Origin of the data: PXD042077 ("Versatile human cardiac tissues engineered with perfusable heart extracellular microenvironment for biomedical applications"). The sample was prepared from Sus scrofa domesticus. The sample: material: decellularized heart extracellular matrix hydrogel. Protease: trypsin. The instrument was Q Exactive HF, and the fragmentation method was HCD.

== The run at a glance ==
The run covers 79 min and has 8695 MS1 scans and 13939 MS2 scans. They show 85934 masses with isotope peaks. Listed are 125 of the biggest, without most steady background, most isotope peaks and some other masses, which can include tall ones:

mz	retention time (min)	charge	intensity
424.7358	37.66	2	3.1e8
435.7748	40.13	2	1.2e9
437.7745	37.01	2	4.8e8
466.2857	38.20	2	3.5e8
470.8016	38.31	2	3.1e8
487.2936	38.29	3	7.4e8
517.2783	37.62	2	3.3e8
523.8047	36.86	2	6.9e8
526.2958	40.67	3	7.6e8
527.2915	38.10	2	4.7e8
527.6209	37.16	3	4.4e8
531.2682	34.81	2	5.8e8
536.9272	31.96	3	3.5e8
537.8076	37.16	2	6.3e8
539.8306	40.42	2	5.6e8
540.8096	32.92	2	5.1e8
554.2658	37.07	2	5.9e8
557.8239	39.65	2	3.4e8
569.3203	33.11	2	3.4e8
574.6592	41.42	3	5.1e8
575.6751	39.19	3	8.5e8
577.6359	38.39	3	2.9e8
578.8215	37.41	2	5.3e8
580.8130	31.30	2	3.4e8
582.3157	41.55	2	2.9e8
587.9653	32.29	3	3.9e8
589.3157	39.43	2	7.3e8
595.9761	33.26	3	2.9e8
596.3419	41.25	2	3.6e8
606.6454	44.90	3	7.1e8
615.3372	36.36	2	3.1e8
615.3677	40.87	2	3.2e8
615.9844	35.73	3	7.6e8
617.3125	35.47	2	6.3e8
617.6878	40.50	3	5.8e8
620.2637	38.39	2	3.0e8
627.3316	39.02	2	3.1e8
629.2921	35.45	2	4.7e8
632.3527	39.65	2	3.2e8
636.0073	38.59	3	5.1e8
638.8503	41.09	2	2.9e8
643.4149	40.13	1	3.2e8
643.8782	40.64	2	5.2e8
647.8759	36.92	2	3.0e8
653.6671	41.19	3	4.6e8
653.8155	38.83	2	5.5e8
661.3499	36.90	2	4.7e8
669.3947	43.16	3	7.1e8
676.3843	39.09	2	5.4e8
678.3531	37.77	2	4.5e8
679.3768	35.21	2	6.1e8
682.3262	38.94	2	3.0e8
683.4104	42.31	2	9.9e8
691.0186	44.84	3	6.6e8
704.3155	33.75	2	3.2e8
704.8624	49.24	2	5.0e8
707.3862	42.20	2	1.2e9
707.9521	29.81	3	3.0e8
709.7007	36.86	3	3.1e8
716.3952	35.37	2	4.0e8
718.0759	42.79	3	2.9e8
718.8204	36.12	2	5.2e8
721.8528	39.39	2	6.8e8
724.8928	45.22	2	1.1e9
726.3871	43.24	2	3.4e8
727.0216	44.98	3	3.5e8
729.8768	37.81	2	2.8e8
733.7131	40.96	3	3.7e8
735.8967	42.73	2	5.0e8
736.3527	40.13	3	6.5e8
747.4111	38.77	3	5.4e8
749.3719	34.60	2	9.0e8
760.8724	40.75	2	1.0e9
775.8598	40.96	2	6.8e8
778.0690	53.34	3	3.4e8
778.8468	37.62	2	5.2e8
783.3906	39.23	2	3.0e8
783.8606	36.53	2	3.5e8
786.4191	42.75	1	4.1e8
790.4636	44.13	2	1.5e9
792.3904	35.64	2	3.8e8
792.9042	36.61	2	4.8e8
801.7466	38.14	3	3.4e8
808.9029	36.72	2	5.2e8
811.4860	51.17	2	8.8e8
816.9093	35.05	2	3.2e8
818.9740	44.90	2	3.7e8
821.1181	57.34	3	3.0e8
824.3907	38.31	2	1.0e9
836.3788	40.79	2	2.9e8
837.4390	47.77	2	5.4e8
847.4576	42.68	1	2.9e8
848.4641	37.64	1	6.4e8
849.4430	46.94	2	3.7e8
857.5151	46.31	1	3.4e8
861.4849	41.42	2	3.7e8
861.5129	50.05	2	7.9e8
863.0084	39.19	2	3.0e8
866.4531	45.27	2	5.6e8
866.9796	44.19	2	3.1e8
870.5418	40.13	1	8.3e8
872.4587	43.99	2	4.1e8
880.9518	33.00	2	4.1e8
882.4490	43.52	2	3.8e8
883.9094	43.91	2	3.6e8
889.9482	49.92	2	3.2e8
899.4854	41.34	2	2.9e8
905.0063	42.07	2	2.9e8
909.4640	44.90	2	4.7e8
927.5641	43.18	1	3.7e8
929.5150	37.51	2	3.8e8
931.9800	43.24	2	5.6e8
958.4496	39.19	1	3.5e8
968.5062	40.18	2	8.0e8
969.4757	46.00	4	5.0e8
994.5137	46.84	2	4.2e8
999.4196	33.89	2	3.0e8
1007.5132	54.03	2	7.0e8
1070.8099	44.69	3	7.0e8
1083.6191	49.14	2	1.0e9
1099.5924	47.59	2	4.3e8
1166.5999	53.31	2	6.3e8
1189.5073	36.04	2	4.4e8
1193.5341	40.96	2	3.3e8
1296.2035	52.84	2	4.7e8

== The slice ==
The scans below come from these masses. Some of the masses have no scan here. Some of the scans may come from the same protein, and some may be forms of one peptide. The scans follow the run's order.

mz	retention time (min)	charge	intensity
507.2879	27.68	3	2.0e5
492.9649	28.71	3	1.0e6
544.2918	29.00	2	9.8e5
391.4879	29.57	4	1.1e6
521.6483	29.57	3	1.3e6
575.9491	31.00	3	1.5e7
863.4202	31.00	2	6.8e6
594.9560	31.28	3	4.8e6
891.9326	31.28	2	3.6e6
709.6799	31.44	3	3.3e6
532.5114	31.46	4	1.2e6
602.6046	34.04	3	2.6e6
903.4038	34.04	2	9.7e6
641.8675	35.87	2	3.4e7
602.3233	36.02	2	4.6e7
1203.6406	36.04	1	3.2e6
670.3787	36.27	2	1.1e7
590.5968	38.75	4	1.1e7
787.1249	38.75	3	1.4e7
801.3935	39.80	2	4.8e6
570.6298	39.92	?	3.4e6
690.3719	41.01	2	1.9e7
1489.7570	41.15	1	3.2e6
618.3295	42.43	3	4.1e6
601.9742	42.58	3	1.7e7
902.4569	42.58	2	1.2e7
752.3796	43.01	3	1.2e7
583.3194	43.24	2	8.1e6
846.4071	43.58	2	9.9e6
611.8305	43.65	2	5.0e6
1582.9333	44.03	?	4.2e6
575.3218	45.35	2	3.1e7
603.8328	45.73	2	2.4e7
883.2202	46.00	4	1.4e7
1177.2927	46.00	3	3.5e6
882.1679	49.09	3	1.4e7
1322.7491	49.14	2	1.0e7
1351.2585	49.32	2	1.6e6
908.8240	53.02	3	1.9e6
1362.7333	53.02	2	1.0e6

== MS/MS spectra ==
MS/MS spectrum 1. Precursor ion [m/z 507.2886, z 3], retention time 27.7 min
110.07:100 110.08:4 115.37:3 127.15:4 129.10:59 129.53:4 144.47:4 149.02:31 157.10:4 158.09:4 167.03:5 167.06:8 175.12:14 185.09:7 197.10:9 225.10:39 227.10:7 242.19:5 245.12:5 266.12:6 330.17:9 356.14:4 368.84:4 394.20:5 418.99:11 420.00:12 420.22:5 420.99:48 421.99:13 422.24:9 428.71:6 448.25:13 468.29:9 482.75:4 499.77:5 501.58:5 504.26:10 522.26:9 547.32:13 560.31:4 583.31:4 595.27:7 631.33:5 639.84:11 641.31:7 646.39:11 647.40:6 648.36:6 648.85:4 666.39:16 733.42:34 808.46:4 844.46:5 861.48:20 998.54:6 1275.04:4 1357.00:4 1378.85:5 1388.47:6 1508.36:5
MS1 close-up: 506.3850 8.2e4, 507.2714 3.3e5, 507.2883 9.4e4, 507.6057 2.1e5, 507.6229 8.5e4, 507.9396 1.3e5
Ions assigned: 175.12 y1; 468.29 y4; 666.39 y6; 639.84 y11^2; 242.19 b2; 158.09 y1-NH3; 631.33 y11-NH3^2
Candidates:
#1 KIPEEKEPTPVPR - 90%
Probable second peptide in the scan: HSPSIHQSVVSVSR (3+, m/z 507.27): 225.10 b2; 448.25 y4; 646.39 y6; 733.42 y7; 861.48 y8; 998.54 y9

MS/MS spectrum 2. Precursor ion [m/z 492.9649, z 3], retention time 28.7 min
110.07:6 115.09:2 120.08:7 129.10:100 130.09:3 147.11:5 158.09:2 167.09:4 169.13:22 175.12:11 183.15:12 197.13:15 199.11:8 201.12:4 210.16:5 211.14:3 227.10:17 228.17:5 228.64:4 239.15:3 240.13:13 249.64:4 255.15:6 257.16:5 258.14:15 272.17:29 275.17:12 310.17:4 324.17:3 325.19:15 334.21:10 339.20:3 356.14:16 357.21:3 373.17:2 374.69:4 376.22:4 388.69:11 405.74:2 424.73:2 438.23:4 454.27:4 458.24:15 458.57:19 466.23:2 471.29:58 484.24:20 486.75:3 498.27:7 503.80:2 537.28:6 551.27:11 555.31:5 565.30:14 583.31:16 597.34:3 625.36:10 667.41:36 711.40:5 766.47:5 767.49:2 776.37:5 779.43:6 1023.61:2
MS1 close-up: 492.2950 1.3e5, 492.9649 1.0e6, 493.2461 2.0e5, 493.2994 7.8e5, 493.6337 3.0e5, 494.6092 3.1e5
Ions assigned: 147.11 y1; 275.17 y2; 471.29 y4; 667.41 y6; 334.21 y6^2; 625.36 y11^2; 228.17 b2; 454.27 b4; 583.31 b5; 711.40 b6; 405.74 b7^2; 503.80 b9^2; 129.10 y1-H2O; 130.09 y1-NH3; 257.16 y2-H2O; 258.14 y2-NH3; 357.21 y3-NH3; 210.16 b2-H2O; 211.14 b2-NH3; 565.30 b5-H2O; 555.31 a5; 325.19 int. PVQ; 356.14 int. PEE; 484.24 int. PEEK
Candidates:
#1 KVPEEKVPVPVQK - 99%

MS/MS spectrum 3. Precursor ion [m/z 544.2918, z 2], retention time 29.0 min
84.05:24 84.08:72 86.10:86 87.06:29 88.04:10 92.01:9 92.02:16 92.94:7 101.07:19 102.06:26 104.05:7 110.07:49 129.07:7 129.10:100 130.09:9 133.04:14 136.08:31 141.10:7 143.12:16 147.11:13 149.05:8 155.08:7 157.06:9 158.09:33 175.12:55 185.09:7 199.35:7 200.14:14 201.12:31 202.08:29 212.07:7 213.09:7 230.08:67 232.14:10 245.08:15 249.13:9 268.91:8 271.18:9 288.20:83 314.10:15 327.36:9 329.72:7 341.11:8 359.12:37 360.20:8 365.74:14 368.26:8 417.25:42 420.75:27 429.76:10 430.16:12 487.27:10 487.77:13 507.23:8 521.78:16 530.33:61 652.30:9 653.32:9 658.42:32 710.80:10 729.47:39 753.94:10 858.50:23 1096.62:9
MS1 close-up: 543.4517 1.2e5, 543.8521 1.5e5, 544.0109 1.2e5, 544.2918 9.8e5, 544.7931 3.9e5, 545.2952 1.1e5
Ions assigned: 175.12 y1; 288.20 y2; 417.25 y3; 530.33 y4; 658.42 y5; 329.72 y5^2; 729.47 y6; 858.50 y7; 429.76 y7^2; 487.27 y8^2; 230.08 b2; 359.12 b3; 430.16 b4; 158.09 y1-NH3; 271.18 y2-NH3; 420.75 y7-H2O^2; 212.07 b2-H2O; 341.11 b3-H2O; 653.32 b6-H2O; 87.06 a1; 202.08 a2; 200.14 int. AK; 245.08 int. DE; 84.05 E-H2O immonium; 84.08 K-NH3 immonium; 86.10 L/I immonium; 88.04 D immonium; 102.06 E immonium
Candidates:
#1 [Carbamidomethyl]-GDEAKLEIR - 90%

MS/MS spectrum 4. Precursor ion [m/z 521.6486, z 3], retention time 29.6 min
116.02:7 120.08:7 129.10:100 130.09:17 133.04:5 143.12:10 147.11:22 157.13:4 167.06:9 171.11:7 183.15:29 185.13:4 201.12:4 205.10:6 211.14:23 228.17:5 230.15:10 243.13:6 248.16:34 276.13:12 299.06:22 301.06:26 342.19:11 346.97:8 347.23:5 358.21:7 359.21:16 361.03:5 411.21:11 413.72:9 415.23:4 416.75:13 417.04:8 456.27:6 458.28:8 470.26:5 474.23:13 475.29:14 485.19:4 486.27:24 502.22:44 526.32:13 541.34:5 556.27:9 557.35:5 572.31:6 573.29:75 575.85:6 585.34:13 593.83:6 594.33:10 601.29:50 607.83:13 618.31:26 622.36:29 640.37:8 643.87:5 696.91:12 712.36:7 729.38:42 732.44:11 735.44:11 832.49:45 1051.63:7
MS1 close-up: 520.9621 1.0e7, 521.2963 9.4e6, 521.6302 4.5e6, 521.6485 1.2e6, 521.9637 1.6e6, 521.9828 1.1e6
Ions assigned: 147.11 y1; 248.16 y2; 347.23 y3; 541.34 y5; 1051.63 y9; 526.32 y9^2; 575.85 y10^2; 640.37 y11^2; 696.91 y12^2; 732.44 y13^2; 171.11 b2; 129.10 y1-H2O; 130.09 y1-NH3; 230.15 y2-H2O; 143.12 a2
Candidates:
#1 VAIEVPKREPPVTK - 99%
Probable second peptide in the scan: RGQC[Carbamidomethyl]VKPLFGAVTK (3+, m/z 520.96): 342.19 b3; 475.29 y5; 502.22 b4; 601.29 b5; 622.36 y6; 729.38 b6; 735.44 y7; 832.49 y8

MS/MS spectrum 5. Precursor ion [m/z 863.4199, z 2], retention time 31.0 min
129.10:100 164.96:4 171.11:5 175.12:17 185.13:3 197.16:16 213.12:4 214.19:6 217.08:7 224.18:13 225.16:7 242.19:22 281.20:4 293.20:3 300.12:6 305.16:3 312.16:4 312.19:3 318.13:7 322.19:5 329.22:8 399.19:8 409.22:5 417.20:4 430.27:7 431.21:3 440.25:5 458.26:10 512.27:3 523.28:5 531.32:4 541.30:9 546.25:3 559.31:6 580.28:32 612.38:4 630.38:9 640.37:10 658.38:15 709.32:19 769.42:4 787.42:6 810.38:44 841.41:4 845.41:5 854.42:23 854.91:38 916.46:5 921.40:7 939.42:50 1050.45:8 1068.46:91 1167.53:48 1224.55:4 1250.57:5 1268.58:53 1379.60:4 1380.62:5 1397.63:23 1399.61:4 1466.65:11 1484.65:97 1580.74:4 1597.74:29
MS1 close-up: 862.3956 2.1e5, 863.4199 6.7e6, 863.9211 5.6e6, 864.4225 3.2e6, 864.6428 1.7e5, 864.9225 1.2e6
Ions assigned: 175.12 y1; 322.19 y2; 409.22 y3; 580.28 y5; 709.32 y6; 810.38 y7; 939.42 y8; 1068.46 y9; 1167.53 y10; 1268.58 y11; 1397.63 y12; 1484.65 y13; 1597.74 y14; 242.19 b2; 329.22 b3; 458.26 b4; 559.31 b5; 658.38 b6; 787.42 b7; 916.46 b8; 305.16 y2-NH3; 921.40 y8-H2O; 1050.45 y9-H2O; 1250.57 y11-H2O; 1379.60 y12-H2O; 1466.65 y13-H2O; 224.18 b2-H2O; 225.16 b2-NH3; 312.19 b3-NH3; 440.25 b4-H2O; 541.30 b5-H2O; 640.37 b6-H2O; 214.19 a2; 430.27 a4; 531.32 a5; 630.38 a6; 854.42 precursor-H2O^2; 854.91 precursor-NH3^2; 217.08 int. SE; 300.12 int. SET-H2O; 318.13 int. SET; 417.20 int. SETV; 431.21 int. LSET
Candidates:
#1 KLSETVEETEGNSFR - 99%

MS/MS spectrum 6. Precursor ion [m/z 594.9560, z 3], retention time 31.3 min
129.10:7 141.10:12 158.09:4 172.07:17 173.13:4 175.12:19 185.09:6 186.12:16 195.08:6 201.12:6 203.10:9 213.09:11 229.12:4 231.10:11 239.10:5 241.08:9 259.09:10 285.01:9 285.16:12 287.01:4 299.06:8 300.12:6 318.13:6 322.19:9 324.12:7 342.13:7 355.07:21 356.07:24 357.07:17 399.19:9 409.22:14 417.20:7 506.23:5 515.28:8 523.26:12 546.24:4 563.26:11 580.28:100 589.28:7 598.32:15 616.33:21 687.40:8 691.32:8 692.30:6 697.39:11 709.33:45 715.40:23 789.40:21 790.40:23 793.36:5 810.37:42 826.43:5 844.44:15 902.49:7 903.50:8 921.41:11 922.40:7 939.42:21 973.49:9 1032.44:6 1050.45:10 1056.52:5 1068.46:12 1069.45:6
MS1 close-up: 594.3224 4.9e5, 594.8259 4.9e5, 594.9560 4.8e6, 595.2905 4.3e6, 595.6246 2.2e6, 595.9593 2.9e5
Compared with scan 5, this peptide measures about 57.02 Da heavier. Recurring here: that scan's y1, y2, y3, y5, y6, y7, y8 and y9. Shifted by that mass: that scan's b4 to 515.28, b5 to 616.33, b6 to 715.40, b7 to 844.44, b8 to 973.49.
Ions assigned: 175.12 y1; 322.19 y2; 409.22 y3; 523.26 y4; 580.28 y5; 709.33 y6; 810.37 y7; 939.42 y8; 1068.46 y9; 186.12 b1; 515.28 b4; 616.33 b5; 715.40 b6; 844.44 b7; 973.49 b8; 158.09 y1-NH3; 506.23 y4-NH3; 563.26 y5-NH3; 691.32 y6-H2O; 692.30 y6-NH3; 921.41 y8-H2O; 1050.45 y9-H2O; 141.10 b2-H2O^2; 598.32 b5-H2O; 697.39 b6-H2O; 826.43 b7-H2O; 1056.52 b9-H2O; 687.40 a6; 589.28 precursor-NH3^3; 172.07 int. GN; 173.13 int. LS-CO; 201.12 int. LS; 203.10 int. ET-CO; 213.09 int. ET-H2O; 229.12 int. VE; 231.10 int. ET; 241.08 int. EE-H2O; 259.09 int. EE; 300.12 int. SET-H2O; 318.13 int. SET; 417.20 int. SETV
Candidates:
#1 [Carbamidomethyl]-KLSETVEETEGNSFR - 85%

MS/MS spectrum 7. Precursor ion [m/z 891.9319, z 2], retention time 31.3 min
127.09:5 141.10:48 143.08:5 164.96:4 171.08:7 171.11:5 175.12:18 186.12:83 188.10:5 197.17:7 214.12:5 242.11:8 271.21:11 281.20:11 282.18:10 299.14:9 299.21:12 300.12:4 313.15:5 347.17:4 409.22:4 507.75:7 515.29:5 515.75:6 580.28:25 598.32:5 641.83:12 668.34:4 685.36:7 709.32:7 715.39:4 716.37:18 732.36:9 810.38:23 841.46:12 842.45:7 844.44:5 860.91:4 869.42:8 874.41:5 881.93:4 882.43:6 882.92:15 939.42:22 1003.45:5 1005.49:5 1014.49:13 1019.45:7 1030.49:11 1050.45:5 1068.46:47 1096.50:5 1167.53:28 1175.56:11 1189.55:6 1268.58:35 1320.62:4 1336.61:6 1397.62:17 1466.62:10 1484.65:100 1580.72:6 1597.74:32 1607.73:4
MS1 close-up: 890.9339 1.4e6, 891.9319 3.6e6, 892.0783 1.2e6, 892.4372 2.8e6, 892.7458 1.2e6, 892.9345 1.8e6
The same neutral mass as scan 6, in a different charge state and at about the same time. The peaks in common include scan 6's b7, y1, y3, y5, y6, y7, y8 and y9.
Ions assigned: 175.12 y1; 409.22 y3; 580.28 y5; 709.32 y6; 810.38 y7; 939.42 y8; 1068.46 y9; 1167.53 y10; 1268.58 y11; 1397.62 y12; 1484.65 y13; 1597.74 y14; 186.12 b1; 299.21 b2; 515.29 b4; 715.39 b6; 844.44 b7; 1050.45 y9-H2O; 1580.72 y14-NH3; 281.20 b2-H2O; 282.18 b2-NH3; 598.32 b5-H2O; 271.21 a2; 882.92 precursor-H2O^2
Candidates:
#1 [Carbamidomethyl]-KLSETVEETEGNSFR - 85%

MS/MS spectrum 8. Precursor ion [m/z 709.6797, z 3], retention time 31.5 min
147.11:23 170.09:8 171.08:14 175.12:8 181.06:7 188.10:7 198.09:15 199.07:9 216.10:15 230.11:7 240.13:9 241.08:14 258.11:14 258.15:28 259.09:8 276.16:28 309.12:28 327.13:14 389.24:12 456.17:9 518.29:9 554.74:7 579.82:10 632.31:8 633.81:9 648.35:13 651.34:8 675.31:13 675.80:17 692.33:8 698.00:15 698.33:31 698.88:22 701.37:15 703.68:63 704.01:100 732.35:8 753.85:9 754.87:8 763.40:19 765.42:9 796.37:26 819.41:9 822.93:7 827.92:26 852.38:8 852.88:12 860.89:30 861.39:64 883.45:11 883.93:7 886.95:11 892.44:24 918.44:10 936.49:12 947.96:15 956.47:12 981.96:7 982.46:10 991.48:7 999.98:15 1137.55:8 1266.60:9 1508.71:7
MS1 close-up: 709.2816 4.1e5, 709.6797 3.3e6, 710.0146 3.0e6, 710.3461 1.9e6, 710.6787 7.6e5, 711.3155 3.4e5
Ions assigned: 147.11 y1; 276.16 y2; 389.24 y3; 518.29 y4; 579.82 y9^2; 648.35 y10^2; 698.88 y11^2; 763.40 y12^2; 827.92 y13^2; 892.44 y14^2; 956.47 y15^2; 999.98 y16^2; 216.10 b2; 258.15 y2-H2O; 754.87 y12-NH3^2; 819.41 y13-NH3^2; 883.45 y14-H2O^2; 883.93 y14-NH3^2; 947.96 y15-NH3^2; 991.48 y16-NH3^2; 198.09 b2-H2O; 199.07 b2-NH3; 327.13 b3-NH3; 456.17 b4-NH3; 554.74 b9-NH3^2; 675.31 b11-H2O^2; 675.80 b11-NH3^2; 732.35 b12-NH3^2; 796.37 b13-H2O^2; 860.89 b14-H2O^2; 861.39 b14-NH3^2; 981.96 b16-H2O^2; 982.46 b16-NH3^2; 188.10 a2; 703.68 precursor-H2O^3; 704.01 precursor-NH3^3; 230.11 int. QE-CO; 241.08 int. EE-H2O; 258.11 int. QE; 259.09 int. EE
Candidates:
#1 QSQEEETHRLEIEEIEK - 99%

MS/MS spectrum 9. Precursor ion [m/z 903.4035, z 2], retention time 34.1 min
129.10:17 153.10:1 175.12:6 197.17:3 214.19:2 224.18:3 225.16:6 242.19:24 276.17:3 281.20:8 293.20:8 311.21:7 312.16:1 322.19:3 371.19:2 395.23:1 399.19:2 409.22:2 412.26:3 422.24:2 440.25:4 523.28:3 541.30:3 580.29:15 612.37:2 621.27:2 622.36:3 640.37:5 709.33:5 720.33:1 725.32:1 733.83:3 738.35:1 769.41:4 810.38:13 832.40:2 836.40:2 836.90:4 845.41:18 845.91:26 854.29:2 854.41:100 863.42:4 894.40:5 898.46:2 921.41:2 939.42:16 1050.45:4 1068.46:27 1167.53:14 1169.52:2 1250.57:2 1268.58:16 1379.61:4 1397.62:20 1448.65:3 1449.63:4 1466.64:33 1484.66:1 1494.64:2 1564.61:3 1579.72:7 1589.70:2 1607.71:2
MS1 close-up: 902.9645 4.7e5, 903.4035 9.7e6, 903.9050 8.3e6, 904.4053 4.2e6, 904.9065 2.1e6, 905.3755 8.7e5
Compared with scan 7, the neutral mass is about 22.94 Da heavier. The peaks in common include scan 7's y5, y6, y7, y8, y9, y10, y11 and y12. Moved by the same mass: scan 7's b6 to 738.35.
Ions assigned: 175.12 y1; 322.19 y2; 409.22 y3; 580.29 y5; 709.33 y6; 810.38 y7; 939.42 y8; 1068.46 y9; 1167.53 y10; 1268.58 y11; 1397.62 y12; 1564.61 y13; 242.19 b2; 738.35 b6; 921.41 y8-H2O; 1050.45 y9-H2O; 1250.57 y11-H2O; 1379.61 y12-H2O; 1466.64 y13-H3PO4; 733.83 y13-H3PO4^2; 1579.72 y14-H3PO4; 224.18 b2-H2O; 225.16 b2-NH3; 311.21 b3-H3PO4; 440.25 b4-H3PO4; 541.30 b5-H3PO4; 621.27 b5-H2O; 640.37 b6-H3PO4; 720.33 b6-H2O; 769.41 b7-H3PO4; 898.46 b8-H3PO4; 214.19 a2; 854.41 precursor-H3PO4^2; 894.40 precursor-H2O^2
Candidates:
#1 KLS[Phospho]ETVEETEGNSFR - 99%

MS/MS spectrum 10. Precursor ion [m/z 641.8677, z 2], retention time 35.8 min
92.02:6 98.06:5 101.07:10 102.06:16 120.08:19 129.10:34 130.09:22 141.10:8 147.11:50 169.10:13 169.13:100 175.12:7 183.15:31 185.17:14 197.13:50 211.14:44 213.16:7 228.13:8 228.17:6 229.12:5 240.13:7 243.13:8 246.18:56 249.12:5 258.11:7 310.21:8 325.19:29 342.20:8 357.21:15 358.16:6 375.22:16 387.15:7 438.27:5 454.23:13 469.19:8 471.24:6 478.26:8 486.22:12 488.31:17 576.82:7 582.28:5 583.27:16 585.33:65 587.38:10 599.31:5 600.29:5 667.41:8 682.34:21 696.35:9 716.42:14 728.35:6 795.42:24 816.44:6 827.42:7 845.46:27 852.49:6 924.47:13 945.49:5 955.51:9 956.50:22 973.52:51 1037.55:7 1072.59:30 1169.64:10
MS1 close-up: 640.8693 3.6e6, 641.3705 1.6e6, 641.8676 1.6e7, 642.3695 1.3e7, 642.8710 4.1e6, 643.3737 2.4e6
Ions assigned: 147.11 y1; 246.18 y2; 375.22 y3; 488.31 y4; 587.38 y5; 716.42 y6; 845.46 y7; 973.52 y8; 1072.59 y9; 1169.64 y10; 585.33 y10^2; 211.14 b2; 310.21 b3; 438.27 b4; 696.35 b6; 795.42 b7; 1037.55 b9; 129.10 y1-H2O; 130.09 y1-NH3; 228.17 y2-H2O; 357.21 y3-H2O; 955.51 y8-H2O; 956.50 y8-NH3; 478.26 y8-H2O^2; 576.82 y10-NH3^2; 183.15 a2; 169.13 int. PV-CO; 185.17 int. VI-CO; 197.13 int. PV; 213.16 int. VI; 228.13 int. VQ; 229.12 int. EV; 243.13 int. IE; 258.11 int. QE; 325.19 int. PVQ; 342.20 int. EVI; 358.16 int. EEV; 387.15 int. QEE; 454.23 int. PVQE; 471.24 int. EEVI; 486.22 int. VQEE; 583.27 int. PVQEE; 682.34 int. PVQEEV; 101.07 Q immonium; 102.06 E immonium
Candidates:
#1 IPVQEEVIEVK - 99%

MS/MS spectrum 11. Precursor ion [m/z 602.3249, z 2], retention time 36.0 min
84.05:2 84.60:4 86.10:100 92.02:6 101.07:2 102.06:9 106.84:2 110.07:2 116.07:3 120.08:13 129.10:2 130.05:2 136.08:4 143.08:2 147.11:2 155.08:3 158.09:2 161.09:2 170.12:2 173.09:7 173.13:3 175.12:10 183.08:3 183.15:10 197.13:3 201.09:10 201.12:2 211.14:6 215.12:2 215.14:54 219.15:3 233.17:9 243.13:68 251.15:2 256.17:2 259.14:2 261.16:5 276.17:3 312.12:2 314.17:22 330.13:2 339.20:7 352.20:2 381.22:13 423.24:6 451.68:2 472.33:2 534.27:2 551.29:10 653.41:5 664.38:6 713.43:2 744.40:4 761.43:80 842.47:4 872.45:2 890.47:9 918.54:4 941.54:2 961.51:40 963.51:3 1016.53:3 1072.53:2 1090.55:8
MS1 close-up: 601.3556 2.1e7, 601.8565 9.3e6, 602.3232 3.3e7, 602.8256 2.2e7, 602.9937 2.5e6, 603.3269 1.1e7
Ions assigned: 175.12 y1; 276.17 y2; 423.24 y3; 551.29 y4; 664.38 y5; 761.43 y6; 381.22 y6^2; 890.47 y7; 961.51 y8; 1090.55 y9; 243.13 b2; 314.17 b3; 158.09 y1-NH3; 259.14 y2-NH3; 534.27 y4-NH3; 744.40 y6-NH3; 872.45 y7-H2O; 1072.53 y9-H2O; 215.14 a2; 173.09 int. EA-CO; 183.08 int. EA-H2O; 183.15 int. PI-CO; 201.09 int. EA; 211.14 int. PI; 312.12 int. EAE-H2O; 330.13 int. EAE; 339.20 int. PIQ; 84.05 E-H2O immonium; 86.10 L/I immonium; 101.07 Q immonium; 102.06 E immonium; 120.08 F immonium
Candidates:
#1 IEAEPIQFTR - 99%

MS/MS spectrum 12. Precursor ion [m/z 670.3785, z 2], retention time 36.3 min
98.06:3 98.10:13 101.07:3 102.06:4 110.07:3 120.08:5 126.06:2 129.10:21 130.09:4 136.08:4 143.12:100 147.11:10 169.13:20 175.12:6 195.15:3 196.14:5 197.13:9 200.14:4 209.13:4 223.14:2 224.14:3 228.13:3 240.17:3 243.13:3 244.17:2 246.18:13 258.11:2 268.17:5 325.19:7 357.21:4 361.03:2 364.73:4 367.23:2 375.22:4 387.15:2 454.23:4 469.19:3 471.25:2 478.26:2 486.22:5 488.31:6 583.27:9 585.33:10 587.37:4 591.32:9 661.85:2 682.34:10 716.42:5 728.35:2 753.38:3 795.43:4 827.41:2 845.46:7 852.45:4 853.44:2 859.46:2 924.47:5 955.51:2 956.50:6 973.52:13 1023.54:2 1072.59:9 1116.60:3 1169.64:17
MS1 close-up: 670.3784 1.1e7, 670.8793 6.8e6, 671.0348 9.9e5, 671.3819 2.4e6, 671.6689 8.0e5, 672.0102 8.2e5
Against scan 10, this peptide measures about 57.02 Da heavier. Recurring here: scan 10's y4, y5, y6, y7, y8, y9, y10 and y10^2. Moved by the same mass: scan 10's b2 to 268.17, b3 to 367.23, b6 to 753.38, b7 to 852.45.
Ions assigned: 147.11 y1; 246.18 y2; 375.22 y3; 488.31 y4; 587.37 y5; 716.42 y6; 845.46 y7; 973.52 y8; 1072.59 y9; 1169.64 y10; 585.33 y10^2; 268.17 b2; 367.23 b3; 753.38 b6; 852.45 b7; 129.10 y1-H2O; 130.09 y1-NH3; 357.21 y3-H2O; 955.51 y8-H2O; 956.50 y8-NH3; 143.12 a1; 240.17 a2; 169.13 int. PV-CO; 197.13 int. PV; 200.14 int. VQ-CO; 228.13 int. VQ; 243.13 int. IE; 258.11 int. QE; 325.19 int. PVQ; 387.15 int. QEE; 454.23 int. PVQE; 471.25 int. EEVI; 486.22 int. VQEE; 583.27 int. PVQEE; 682.34 int. PVQEEV; 101.07 Q immonium; 102.06 E immonium
Candidates:
#1 [Carbamidomethyl]-IPVQEEVIEVK - 85%

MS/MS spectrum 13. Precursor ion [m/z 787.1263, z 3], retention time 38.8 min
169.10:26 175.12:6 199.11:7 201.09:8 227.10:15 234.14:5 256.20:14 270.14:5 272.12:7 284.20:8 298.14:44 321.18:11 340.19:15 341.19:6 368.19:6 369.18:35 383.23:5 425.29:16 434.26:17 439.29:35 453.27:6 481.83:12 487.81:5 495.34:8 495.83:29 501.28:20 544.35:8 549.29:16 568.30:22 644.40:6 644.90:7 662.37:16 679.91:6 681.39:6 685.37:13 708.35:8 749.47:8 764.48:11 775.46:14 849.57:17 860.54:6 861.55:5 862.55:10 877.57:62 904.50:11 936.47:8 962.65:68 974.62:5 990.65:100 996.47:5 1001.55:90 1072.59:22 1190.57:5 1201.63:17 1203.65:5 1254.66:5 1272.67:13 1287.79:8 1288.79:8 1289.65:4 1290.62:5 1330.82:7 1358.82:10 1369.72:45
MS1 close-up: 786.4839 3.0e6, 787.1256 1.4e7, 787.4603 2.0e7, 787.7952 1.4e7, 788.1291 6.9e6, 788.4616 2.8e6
Ions assigned: 234.14 y2; 321.18 y3; 434.26 y4; 549.29 y5; 662.37 y6; 775.46 y7; 904.50 y8; 1001.55 y9; 501.28 y9^2; 1072.59 y10; 1201.63 y11; 1272.67 y12; 1369.72 y13; 685.37 y13^2; 495.34 b4; 764.48 b7; 877.57 b8; 439.29 b8^2; 990.65 b9; 495.83 b9^2; 544.35 b10^2; 1287.79 b12; 644.40 b12^2; 1358.82 b13; 679.91 b13^2; 1254.66 y12-H2O; 860.54 b8-NH3; 849.57 a8; 962.65 a9; 1330.82 a13; 169.10 int. PA; 199.11 int. PT; 201.09 int. AE; 227.10 int. PE; 270.14 int. PTA; 272.12 int. AEA; 298.14 int. PAE; 340.19 int. PEI; 369.18 int. PAEA; 453.27 int. PEII; 568.30 int. PEIID; 681.39 int. PEIIDI; 644.90 b12^2 iso1; 1288.79 b12 iso1
Candidates:
#1 KPLRPTALIPAEAPEIIDISSK - 99%

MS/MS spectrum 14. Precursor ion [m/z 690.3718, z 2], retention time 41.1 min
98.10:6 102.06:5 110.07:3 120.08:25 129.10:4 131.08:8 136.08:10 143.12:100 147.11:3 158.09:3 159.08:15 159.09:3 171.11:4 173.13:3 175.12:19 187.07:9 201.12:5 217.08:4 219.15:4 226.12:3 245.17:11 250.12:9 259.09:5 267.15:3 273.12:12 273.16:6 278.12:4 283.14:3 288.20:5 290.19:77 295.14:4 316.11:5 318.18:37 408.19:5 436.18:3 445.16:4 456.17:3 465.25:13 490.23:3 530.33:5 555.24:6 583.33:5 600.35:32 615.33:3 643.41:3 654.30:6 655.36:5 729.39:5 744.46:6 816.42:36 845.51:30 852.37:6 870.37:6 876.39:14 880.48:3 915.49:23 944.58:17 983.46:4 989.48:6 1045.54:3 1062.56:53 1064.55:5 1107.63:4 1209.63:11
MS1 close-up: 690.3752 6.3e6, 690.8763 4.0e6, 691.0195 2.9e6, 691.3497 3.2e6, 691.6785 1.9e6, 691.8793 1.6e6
Ions assigned: 175.12 y1; 288.20 y2; 600.35 y5; 729.39 y6; 816.42 y7; 915.49 y8; 1062.56 y9; 1209.63 y10; 171.11 b1; 318.18 b2; 465.25 b3; 158.09 y1-NH3; 1045.54 y9-NH3; 143.12 a1; 290.19 a2; 173.13 int. SI-CO; 201.12 int. SI; 217.08 int. SE; 226.12 int. PQ; 267.15 int. FF-CO; 295.14 int. FF; 102.06 E immonium; 120.08 F immonium
Candidates:
#1 [Carbamidomethyl]-LFFVSEPQSIR - 80%

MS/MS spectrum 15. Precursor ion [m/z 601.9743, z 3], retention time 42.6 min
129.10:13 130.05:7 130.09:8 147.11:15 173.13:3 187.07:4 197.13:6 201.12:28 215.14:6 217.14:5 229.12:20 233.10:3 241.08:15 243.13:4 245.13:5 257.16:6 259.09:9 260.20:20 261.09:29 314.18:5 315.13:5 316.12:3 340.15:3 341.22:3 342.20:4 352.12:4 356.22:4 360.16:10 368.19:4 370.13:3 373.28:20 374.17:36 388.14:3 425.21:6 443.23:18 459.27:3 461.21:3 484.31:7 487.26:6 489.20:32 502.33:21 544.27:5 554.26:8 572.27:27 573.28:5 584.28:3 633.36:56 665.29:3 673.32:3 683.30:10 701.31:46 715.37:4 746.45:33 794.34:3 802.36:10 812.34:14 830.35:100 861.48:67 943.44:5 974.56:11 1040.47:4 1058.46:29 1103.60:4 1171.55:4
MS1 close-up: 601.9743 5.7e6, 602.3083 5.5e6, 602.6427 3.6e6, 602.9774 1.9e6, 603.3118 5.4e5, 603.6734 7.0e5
Ions assigned: 147.11 y1; 260.20 y2; 373.28 y3; 502.33 y4; 633.36 y5; 746.45 y6; 861.48 y7; 974.56 y8; 1103.60 y9; 257.16 b3; 314.18 b4; 443.23 b5; 572.27 b6; 701.31 b7; 830.35 b8; 943.44 b9; 1058.46 b10; 1171.55 b11; 129.10 y1-H2O; 130.09 y1-NH3; 484.31 y4-H2O; 425.21 b5-H2O; 554.26 b6-H2O; 683.30 b7-H2O; 812.34 b8-H2O; 544.27 a6; 673.32 a7; 802.36 a8; 187.07 int. GE; 201.12 int. ID-CO; 215.14 int. EI-CO; 217.14 int. IM-CO; 229.12 int. ID; 233.10 int. ME-CO; 241.08 int. EE-H2O; 243.13 int. EI; 245.13 int. IM; 259.09 int. EE; 261.09 int. ME; 316.12 int. GEE; 342.20 int. IDI; 356.22 int. ELL; 360.16 int. DIM; 370.13 int. EEE-H2O; 374.17 int. IME; 388.14 int. EEE; 487.26 int. IMEL; 489.20 int. DIME
Candidates:
#1 KGAGEEEEIDIMELLK - 99%

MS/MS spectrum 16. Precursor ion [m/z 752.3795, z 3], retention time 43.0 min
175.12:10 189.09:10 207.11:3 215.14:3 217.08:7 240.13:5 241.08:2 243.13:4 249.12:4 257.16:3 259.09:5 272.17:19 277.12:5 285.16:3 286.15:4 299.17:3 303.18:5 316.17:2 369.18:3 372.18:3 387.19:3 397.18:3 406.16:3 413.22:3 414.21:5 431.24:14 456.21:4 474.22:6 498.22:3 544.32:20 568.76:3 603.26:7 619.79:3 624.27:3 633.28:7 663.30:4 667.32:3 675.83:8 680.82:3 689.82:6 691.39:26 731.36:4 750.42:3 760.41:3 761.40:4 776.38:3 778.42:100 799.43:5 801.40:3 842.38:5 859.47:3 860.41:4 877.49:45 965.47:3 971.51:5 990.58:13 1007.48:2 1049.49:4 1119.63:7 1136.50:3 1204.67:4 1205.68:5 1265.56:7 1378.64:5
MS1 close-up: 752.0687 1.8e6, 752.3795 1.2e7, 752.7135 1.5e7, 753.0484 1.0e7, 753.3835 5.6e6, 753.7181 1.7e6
Ions assigned: 175.12 y1; 303.18 y2; 431.24 y3; 544.32 y4; 691.39 y5; 778.42 y6; 877.49 y7; 990.58 y8; 1119.63 y9; 217.08 b2; 474.22 b4; 603.26 b5; 731.36 b6; 860.41 b7; 1007.48 b8; 1136.50 b9; 568.76 b9^2; 1265.56 b10; 633.28 b10^2; 1378.64 b11; 689.82 b11^2; 286.15 y2-NH3; 414.21 y3-NH3; 760.41 y6-H2O; 761.40 y6-NH3; 859.47 y7-H2O; 456.21 b4-H2O; 842.38 b7-H2O; 624.27 b10-H2O^2; 680.82 b11-H2O^2; 189.09 a2; 215.14 int. EL-CO; 243.13 int. EL; 249.12 int. EF-CO; 277.12 int. EF; 369.18 int. EKE-H2O; 372.18 int. EEL; 387.19 int. EKE; 406.16 int. EFE
Candidates:
#1 SEKEEKEFEELVSFIQQR - 99%

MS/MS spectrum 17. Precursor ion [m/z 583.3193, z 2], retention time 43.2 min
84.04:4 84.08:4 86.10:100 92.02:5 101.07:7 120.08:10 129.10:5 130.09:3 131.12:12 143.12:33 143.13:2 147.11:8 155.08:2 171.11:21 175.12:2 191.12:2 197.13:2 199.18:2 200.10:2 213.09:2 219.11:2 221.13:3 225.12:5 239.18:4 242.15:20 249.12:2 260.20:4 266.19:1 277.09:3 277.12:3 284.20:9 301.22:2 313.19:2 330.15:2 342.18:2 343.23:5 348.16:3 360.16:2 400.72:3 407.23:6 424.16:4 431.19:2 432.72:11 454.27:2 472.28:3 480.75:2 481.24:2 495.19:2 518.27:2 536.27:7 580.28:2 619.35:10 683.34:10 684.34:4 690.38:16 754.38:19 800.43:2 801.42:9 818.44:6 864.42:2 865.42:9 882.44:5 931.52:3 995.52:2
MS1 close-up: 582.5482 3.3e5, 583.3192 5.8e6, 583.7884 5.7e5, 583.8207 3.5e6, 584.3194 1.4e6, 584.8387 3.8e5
Ions assigned: 147.11 y1; 260.20 y2; 407.23 y3; 536.27 y4; 683.34 y5; 342.18 y5^2; 754.38 y6; 882.44 y7; 995.52 y8; 171.11 b2; 284.20 b3; 129.10 y1-H2O; 130.09 y1-NH3; 343.23 y3-CH4SO; 472.28 y4-CH4SO; 518.27 y4-H2O; 619.35 y5-CH4SO; 690.38 y6-CH4SO; 818.44 y7-CH4SO; 864.42 y7-H2O; 865.42 y7-NH3; 432.72 y7-H2O^2; 931.52 y8-CH4SO; 266.19 b3-H2O; 143.12 a2; 191.12 int. AF-CO; 200.10 int. QA; 219.11 int. AF; 242.15 int. LQ; 249.12 int. FE-CO; 277.09 int. EM[Oxidation]; 277.12 int. FE; 313.19 int. LQA; 330.15 int. AFE-H2O; 348.16 int. AFE; 424.16 int. FEM[Oxidation]; 495.19 int. AFEM[Oxidation]; 84.04 E-H2O immonium; 84.08 K-NH3 immonium; 86.10 L/I immonium; 101.07 Q immonium; 120.08 F immonium
Candidates:
#1 GLLQAFEM[Oxidation]LK - 99%

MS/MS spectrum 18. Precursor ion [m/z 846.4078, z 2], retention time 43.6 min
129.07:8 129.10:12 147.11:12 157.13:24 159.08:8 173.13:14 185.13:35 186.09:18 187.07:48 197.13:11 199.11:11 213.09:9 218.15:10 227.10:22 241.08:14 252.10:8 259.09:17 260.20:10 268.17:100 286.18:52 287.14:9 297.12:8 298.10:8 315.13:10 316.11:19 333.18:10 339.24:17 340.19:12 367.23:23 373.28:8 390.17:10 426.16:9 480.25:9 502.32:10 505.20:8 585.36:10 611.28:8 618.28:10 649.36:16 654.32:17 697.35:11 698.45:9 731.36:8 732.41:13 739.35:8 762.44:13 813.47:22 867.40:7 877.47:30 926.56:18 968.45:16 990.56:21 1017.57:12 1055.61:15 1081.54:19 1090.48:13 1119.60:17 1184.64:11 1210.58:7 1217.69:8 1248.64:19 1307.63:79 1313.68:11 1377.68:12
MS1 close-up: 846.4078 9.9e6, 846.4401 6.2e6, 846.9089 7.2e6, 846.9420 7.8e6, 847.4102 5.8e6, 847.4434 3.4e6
Relative to scan 15, the neutral mass is about 112.10 Da lighter. Recurring here: that scan's y1, y2, y3 and y4.
Ions assigned: 147.11 y1; 260.20 y2; 373.28 y3; 502.32 y4; 649.36 y5; 762.44 y6; 877.47 y7; 990.56 y8; 1119.60 y9; 1248.64 y10; 1377.68 y11; 129.07 b2; 186.09 b3; 315.13 b4; 129.10 y1-H2O; 585.36 y5-CH4SO; 698.45 y6-CH4SO; 813.47 y7-CH4SO; 926.56 y8-CH4SO; 1055.61 y9-CH4SO; 1184.64 y10-CH4SO; 297.12 b4-H2O; 426.16 b5-H2O; 287.14 a4; 298.10 int. GEE-H2O; 316.11 int. GEE; 390.17 int. IM[Oxidation]E; 505.20 int. DIM[Oxidation]E
Candidates:
#1 GAGEEEEIDIM[Oxidation]ELLK - 99%
Probable second peptide in the scan: ALTVPELTQQMFDAK (2+, m/z 846.44): 185.13 b2; 218.15 y2; 286.18 b3; 333.18 y3; 480.25 y4; 611.28 y5; 739.35 y6; 867.40 y7; 968.45 y8; 1081.54 y9; 1210.58 y10; 1307.63 y11

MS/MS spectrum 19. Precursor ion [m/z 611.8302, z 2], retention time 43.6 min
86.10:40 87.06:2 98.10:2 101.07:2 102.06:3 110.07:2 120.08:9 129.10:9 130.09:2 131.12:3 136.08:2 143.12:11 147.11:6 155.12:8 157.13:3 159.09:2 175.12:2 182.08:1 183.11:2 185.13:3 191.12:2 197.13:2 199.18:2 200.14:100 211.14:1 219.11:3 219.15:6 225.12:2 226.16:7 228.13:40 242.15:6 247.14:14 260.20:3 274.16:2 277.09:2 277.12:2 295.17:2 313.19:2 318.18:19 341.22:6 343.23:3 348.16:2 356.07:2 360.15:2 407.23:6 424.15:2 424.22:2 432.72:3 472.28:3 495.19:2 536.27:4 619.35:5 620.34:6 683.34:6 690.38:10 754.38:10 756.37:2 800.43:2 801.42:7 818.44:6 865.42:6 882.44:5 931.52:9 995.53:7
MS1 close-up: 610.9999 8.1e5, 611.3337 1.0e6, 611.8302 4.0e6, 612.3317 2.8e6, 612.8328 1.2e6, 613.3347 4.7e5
Against scan 17, the neutral mass is about 57.02 Da heavier. The peaks in common include that scan's y1, y2, y3, y4, y5, y6, y7 and y8. Shifted by that mass: that scan's b2 to 228.13, b3 to 341.22.
Ions assigned: 147.11 y1; 260.20 y2; 407.23 y3; 536.27 y4; 683.34 y5; 754.38 y6; 882.44 y7; 995.53 y8; 228.13 b2; 341.22 b3; 129.10 y1-H2O; 130.09 y1-NH3; 343.23 y3-CH4SO; 472.28 y4-CH4SO; 619.35 y5-CH4SO; 690.38 y6-CH4SO; 818.44 y7-CH4SO; 865.42 y7-NH3; 432.72 y7-H2O^2; 931.52 y8-CH4SO; 87.06 a1; 200.14 a2; 191.12 int. AF-CO; 219.11 int. AF; 242.15 int. LQ; 277.09 int. EM[Oxidation]; 277.12 int. FE; 313.19 int. LQA; 348.16 int. AFE; 424.15 int. FEM[Oxidation]; 495.19 int. AFEM[Oxidation]; 86.10 L/I immonium; 101.07 Q immonium; 102.06 E immonium; 120.08 F immonium
Candidates:
#1 [Carbamidomethyl]-GLLQAFEM[Oxidation]LK - 70%

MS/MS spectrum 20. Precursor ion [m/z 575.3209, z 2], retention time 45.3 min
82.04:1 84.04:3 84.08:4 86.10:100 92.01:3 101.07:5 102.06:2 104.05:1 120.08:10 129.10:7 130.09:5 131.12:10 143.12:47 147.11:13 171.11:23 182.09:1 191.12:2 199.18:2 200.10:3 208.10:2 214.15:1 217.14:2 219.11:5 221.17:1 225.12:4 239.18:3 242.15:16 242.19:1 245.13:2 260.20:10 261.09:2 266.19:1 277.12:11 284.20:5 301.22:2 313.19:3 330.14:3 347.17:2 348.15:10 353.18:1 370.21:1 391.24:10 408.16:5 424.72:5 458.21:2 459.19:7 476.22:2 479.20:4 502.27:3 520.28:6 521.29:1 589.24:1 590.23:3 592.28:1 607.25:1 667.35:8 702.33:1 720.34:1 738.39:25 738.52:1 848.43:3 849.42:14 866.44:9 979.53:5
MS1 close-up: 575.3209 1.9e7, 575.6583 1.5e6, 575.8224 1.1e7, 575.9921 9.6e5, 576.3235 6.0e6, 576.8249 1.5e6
Compared with scan 17, this peptide measures about 16.00 Da lighter. The peaks in common include that scan's b2, b3, y1 and y2. Moved by the same mass: scan 17's y3 to 391.24, y4 to 520.28, y5 to 667.35, y6 to 738.39, y7 to 866.44.
Ions assigned: 147.11 y1; 260.20 y2; 391.24 y3; 520.28 y4; 667.35 y5; 738.39 y6; 866.44 y7; 979.53 y8; 171.11 b2; 284.20 b3; 129.10 y1-H2O; 130.09 y1-NH3; 242.19 y2-H2O; 502.27 y4-H2O; 848.43 y7-H2O; 849.42 y7-NH3; 424.72 y7-H2O^2; 266.19 b3-H2O; 143.12 a2; 191.12 int. AF-CO; 200.10 int. QA; 214.15 int. LQ-CO; 217.14 int. ML-CO; 219.11 int. AF; 242.15 int. LQ; 245.13 int. ML; 261.09 int. EM; 277.12 int. FE; 313.19 int. LQA; 330.14 int. AFE-H2O; 347.17 int. QAF; 348.15 int. AFE; 408.16 int. FEM; 476.22 int. QAFE; 479.20 int. AFEM; 84.04 E-H2O immonium; 84.08 K-NH3 immonium; 86.10 L/I immonium; 101.07 Q immonium; 102.06 E immonium; 104.05 M immonium; 120.08 F immonium
Candidates:
#1 GLLQAFEMLK - 99%

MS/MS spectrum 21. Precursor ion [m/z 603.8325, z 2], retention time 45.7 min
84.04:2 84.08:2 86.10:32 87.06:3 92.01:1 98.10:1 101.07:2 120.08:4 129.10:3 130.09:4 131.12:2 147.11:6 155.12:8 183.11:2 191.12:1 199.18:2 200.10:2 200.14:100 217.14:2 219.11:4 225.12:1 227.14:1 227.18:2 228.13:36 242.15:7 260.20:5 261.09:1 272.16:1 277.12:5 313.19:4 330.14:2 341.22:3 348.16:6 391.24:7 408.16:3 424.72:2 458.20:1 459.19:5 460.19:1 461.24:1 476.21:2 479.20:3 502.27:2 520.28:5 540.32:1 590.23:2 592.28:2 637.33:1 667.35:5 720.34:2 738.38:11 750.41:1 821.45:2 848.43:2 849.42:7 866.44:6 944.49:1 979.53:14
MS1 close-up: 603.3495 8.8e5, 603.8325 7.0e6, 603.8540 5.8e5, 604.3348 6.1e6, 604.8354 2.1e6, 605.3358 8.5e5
Against scan 20, this peptide measures about 57.02 Da heavier. Shared peaks include that scan's y1, y2, y3, y4, y5, y6, y7 and y8. Moved by the same mass: that scan's b2 to 228.13, b3 to 341.22.
Ions assigned: 147.11 y1; 260.20 y2; 391.24 y3; 520.28 y4; 667.35 y5; 738.38 y6; 866.44 y7; 979.53 y8; 228.13 b2; 341.22 b3; 540.32 b5; 129.10 y1-H2O; 130.09 y1-NH3; 502.27 y4-H2O; 848.43 y7-H2O; 849.42 y7-NH3; 424.72 y7-H2O^2; 87.06 a1; 200.14 a2; 191.12 int. AF-CO; 199.18 int. LL-CO; 200.10 int. QA; 219.11 int. AF; 227.18 int. LL; 242.15 int. LQ; 261.09 int. EM; 277.12 int. FE; 313.19 int. LQA; 330.14 int. AFE-H2O; 348.16 int. AFE; 408.16 int. FEM; 476.21 int. QAFE; 479.20 int. AFEM; 84.04 E-H2O immonium; 84.08 K-NH3 immonium; 86.10 L/I immonium; 101.07 Q immonium; 120.08 F immonium
Candidates:
#1 [Carbamidomethyl]-GLLQAFEMLK - 70%

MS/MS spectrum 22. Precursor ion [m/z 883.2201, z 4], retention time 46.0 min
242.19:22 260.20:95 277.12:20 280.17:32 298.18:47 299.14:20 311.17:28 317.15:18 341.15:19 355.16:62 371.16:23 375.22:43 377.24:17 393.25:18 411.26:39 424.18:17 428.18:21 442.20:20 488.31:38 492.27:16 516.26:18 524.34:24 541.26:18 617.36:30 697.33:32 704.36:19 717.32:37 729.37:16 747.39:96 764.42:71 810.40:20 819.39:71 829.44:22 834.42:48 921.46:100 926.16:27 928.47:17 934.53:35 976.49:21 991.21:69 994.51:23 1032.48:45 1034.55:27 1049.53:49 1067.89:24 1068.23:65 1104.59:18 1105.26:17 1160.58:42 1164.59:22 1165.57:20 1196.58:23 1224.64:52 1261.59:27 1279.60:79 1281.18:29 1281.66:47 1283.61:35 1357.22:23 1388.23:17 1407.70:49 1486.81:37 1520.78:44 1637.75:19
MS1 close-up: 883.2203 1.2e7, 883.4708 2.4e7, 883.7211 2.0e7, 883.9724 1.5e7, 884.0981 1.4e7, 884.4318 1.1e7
Ions assigned: 260.20 y2; 375.22 y3; 488.31 y4; 617.36 y5; 764.42 y6; 934.53 y8; 1049.53 y9; 1164.59 y10; 1279.60 y11; 1407.70 y12; 704.36 y12^2; 1520.78 y13; 1160.58 y20^2; 1224.64 y21^2; 1281.18 y22^2; 1388.23 y24^2; 991.21 y26^3; 1067.89 y28^3; 242.19 y2-H2O; 747.39 y6-NH3; 1261.59 y11-H2O; 311.17 b3-H2O; 541.26 b5-H2O; 277.12 int. FE; 280.17 int. PVT-H2O; 298.18 int. PVT; 299.14 int. SQT-H2O; 317.15 int. SQT; 411.26 int. PVTL; 524.34 int. PVTLI; 1068.23 y28^3 iso1
Candidates:
#1 LSQTEPVTLIKDIENQTVLKDDDAVFEIDIK - 99%

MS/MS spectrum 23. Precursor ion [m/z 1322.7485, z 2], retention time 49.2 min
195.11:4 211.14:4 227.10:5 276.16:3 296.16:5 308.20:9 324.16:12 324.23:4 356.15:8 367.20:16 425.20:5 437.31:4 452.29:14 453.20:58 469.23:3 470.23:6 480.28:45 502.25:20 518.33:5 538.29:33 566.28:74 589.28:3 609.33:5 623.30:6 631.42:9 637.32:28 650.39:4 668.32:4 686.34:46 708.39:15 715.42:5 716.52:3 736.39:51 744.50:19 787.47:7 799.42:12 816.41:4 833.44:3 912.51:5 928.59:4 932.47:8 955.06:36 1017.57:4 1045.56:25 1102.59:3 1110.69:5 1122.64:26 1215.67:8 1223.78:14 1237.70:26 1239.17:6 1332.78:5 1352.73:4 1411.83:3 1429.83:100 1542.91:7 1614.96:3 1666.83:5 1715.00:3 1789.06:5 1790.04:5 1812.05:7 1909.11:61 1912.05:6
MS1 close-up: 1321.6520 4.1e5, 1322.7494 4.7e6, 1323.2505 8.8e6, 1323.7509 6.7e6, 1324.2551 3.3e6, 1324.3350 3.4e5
Ions assigned: 276.16 y2; 502.25 y4; 589.28 y5; 686.34 y6; 799.42 y7; 912.51 y8; 1122.64 y10; 1332.78 y12; 1429.83 y13; 715.42 y13^2; 1542.91 y14; 1715.00 y16; 1812.05 y17; 1909.11 y18; 955.06 y18^2; 1237.70 y23^2; 623.30 b6; 736.39 b7; 833.44 b8; 1102.59 b11; 1215.67 b12; 668.32 y6-H2O; 1411.83 y13-H2O; 708.39 a7; 195.11 int. PP; 211.14 int. IP; 227.10 int. PE; 296.16 int. PPT; 308.20 int. IPP; 324.16 int. PPE; 324.23 int. IPL; 356.15 int. PEE; 367.20 int. PPTA; 437.31 int. IPLL; 453.20 int. PPEE; 469.23 int. PEEI; 480.28 int. PPTAI; 518.33 int. PPIPL; 566.28 int. PPEEI; 631.42 int. PPIPLL
Candidates:
#1 AVPPEEIPPTAIPPIPLLLPSPEEK - 99%

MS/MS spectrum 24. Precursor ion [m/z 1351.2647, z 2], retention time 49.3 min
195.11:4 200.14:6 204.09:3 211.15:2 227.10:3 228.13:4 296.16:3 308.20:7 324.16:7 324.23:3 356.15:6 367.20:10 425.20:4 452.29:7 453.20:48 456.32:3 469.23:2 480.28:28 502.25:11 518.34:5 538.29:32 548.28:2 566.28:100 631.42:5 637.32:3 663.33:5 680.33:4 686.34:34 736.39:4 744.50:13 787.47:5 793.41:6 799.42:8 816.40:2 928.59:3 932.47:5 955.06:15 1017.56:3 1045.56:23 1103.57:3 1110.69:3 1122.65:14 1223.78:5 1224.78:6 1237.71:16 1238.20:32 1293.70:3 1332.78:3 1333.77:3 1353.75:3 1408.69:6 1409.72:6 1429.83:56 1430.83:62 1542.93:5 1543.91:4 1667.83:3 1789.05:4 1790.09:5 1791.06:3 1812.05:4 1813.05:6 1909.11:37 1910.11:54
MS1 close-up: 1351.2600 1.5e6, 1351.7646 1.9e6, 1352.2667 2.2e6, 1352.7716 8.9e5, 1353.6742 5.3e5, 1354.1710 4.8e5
Ions assigned: 502.25 y4; 686.34 y6; 799.42 y7; 1122.65 y10; 1332.78 y12; 1429.83 y13; 1542.93 y14; 1812.05 y17; 1909.11 y18; 955.06 y18^2; 1237.71 y23^2; 228.13 b2; 680.33 b6; 793.41 b7; 200.14 a2; 296.16 int. PPT; 308.20 int. IPP; 324.16 int. PPE; 324.23 int. IPL; 356.15 int. PEE; 367.20 int. PPTA; 453.20 int. PPEE; 469.23 int. PEEI; 480.28 int. PPTAI; 518.34 int. PPIPL; 566.28 int. PPEEI; 631.42 int. PPIPLL; 663.33 int. PPEEIP; 1430.83 y13 iso1; 1813.05 y17 iso1; 1910.11 y18 iso1
Candidates:
#1 [Carbamidomethyl]-AVPPEEIPPTAIPPIPLLLPSPEEK - 35%

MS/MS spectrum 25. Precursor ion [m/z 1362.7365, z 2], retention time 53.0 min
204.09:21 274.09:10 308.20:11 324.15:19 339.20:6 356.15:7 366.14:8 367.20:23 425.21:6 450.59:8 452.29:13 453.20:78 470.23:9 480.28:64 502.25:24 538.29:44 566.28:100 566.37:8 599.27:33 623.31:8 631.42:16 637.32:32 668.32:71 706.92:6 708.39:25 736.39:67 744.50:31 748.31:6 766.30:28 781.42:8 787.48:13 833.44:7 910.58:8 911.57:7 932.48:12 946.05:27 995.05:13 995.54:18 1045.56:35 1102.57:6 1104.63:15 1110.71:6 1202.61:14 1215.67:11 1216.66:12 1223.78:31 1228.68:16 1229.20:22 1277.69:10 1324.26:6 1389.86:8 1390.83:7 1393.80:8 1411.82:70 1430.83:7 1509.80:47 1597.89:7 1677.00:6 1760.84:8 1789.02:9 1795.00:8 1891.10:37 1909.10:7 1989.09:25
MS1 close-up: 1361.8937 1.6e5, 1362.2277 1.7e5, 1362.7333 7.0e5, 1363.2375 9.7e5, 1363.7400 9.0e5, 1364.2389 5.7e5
Relative to scan 23, this peptide measures about 79.98 Da heavier. Recurring here: scan 23's b6, b7, b8, b11, b12 and y4. Moved by the same mass: scan 23's y6 to 766.30, y10 to 1202.61, y13 to 1509.80, y16 to 1795.00, y18 to 1989.09.
Ions assigned: 502.25 y4; 766.30 y6; 1202.61 y10; 1509.80 y13; 1795.00 y16; 1989.09 y18; 995.05 y18^2; 1277.69 y23^2; 623.31 b6; 736.39 b7; 833.44 b8; 1102.57 b11; 1215.67 b12; 668.32 y6-H3PO4; 748.31 y6-H2O; 781.42 y7-H3PO4; 1104.63 y10-H3PO4; 1411.82 y13-H3PO4; 1891.10 y18-H3PO4; 946.05 y18-H3PO4^2; 1228.68 y23-H3PO4^2; 708.39 a7; 308.20 int. IPP; 324.15 int. PPE; 356.15 int. PEE; 367.20 int. PPTA; 453.20 int. PPEE; 480.28 int. PPTAI; 566.28 int. PPEEI; 631.42 int. PPIPLL
Candidates:
#1 AVPPEEIPPTAIPPIPLLLPS[Phospho]PEEK - 90%

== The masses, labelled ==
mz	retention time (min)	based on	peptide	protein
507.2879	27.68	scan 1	KIPEEKEPTPVPR	Titin (A0A480SN35)
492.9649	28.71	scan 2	KVPEEKVPVPVQK	Titin (A0A480SN35)
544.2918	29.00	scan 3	[Carbamidomethyl]-GDEAKLEIR	Titin (A0A480SN35)
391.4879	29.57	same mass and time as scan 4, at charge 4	VAIEVPKREPPVTK	Titin (A0A480SN35)
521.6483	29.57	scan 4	VAIEVPKREPPVTK	Titin (A0A480SN35)
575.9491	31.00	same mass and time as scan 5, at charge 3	KLSETVEETEGNSFR	Titin (A0A480SN35)
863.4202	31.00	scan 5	KLSETVEETEGNSFR	Titin (A0A480SN35)
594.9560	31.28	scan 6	[Carbamidomethyl]-KLSETVEETEGNSFR	Titin (A0A480SN35)
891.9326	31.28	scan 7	[Carbamidomethyl]-KLSETVEETEGNSFR	Titin (A0A480SN35)
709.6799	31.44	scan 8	QSQEEETHRLEIEEIEK	Titin (A0A480SN35)
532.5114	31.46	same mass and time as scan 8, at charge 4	QSQEEETHRLEIEEIEK	Titin (A0A480SN35)
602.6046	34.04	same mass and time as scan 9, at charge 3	KLS[Phospho]ETVEETEGNSFR	Titin (A0A480SN35)
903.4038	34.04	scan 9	KLS[Phospho]ETVEETEGNSFR	Titin (A0A480SN35)
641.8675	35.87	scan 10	IPVQEEVIEVK	Titin (A0A480SN35)
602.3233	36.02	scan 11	IEAEPIQFTR	Titin (A0A480SN35)
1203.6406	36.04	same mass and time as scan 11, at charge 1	IEAEPIQFTR	Titin (A0A480SN35)
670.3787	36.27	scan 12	[Carbamidomethyl]-IPVQEEVIEVK	Titin (A0A480SN35)
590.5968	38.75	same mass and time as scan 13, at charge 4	KPLRPTALIPAEAPEIIDISSK	Titin (A0A480SN35)
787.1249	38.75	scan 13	KPLRPTALIPAEAPEIIDISSK	Titin (A0A480SN35)
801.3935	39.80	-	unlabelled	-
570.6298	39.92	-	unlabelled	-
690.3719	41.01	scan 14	[Carbamidomethyl]-LFFVSEPQSIR (uncertain)	Titin (A0A480SN35), if the peptide is right
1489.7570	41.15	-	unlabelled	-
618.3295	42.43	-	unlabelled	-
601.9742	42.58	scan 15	KGAGEEEEIDIMELLK	Titin (A0A480SN35)
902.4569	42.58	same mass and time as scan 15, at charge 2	KGAGEEEEIDIMELLK	Titin (A0A480SN35)
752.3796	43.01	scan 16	SEKEEKEFEELVSFIQQR	Titin (A0A480SN35)
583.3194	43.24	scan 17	GLLQAFEM[Oxidation]LK	Titin (A0A480SN35)
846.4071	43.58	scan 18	GAGEEEEIDIM[Oxidation]ELLK	Titin (A0A480SN35)
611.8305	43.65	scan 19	[Carbamidomethyl]-GLLQAFEM[Oxidation]LK (uncertain)	Titin (A0A480SN35), if the peptide is right
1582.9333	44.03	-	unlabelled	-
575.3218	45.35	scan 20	GLLQAFEMLK	Titin (A0A480SN35)
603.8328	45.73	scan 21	[Carbamidomethyl]-GLLQAFEMLK (uncertain)	Titin (A0A480SN35), if the peptide is right
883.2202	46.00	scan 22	LSQTEPVTLIKDIENQTVLKDDDAVFEIDIK	Titin (A0A480SN35)
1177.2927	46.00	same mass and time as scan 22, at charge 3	LSQTEPVTLIKDIENQTVLKDDDAVFEIDIK	Titin (A0A480SN35)
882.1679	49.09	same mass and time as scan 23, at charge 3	AVPPEEIPPTAIPPIPLLLPSPEEK	Titin (A0A480SN35)
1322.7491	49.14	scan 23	AVPPEEIPPTAIPPIPLLLPSPEEK	Titin (A0A480SN35)
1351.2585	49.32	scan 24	[Carbamidomethyl]-AVPPEEIPPTAIPPIPLLLPSPEEK (only a guess)	Titin (A0A480SN35), if the peptide is right
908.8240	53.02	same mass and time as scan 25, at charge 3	AVPPEEIPPTAIPPIPLLLPS[Phospho]PEEK	Titin (A0A480SN35)
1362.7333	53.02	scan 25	AVPPEEIPPTAIPPIPLLLPS[Phospho]PEEK	Titin (A0A480SN35)

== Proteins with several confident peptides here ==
- Scans 1, 2, 3, 4, 5, 6, 7, 8, 9, 10, 11, 12, 13, 15, 16, 17, 18, 20, 22, 23 and 25: 15 peptides of Titin (A0A480SN35). These scans cover residues 3721-3735, 3974-3982, 4036-4051, 4072-4147, 4296-4305, 4418-4442, 4480-4501, 4689-4699, 5041-5054, 5242-5254 and 5330-5342 of its 28113 residues. Scans 14, 19, 21 and 24 may belong here too.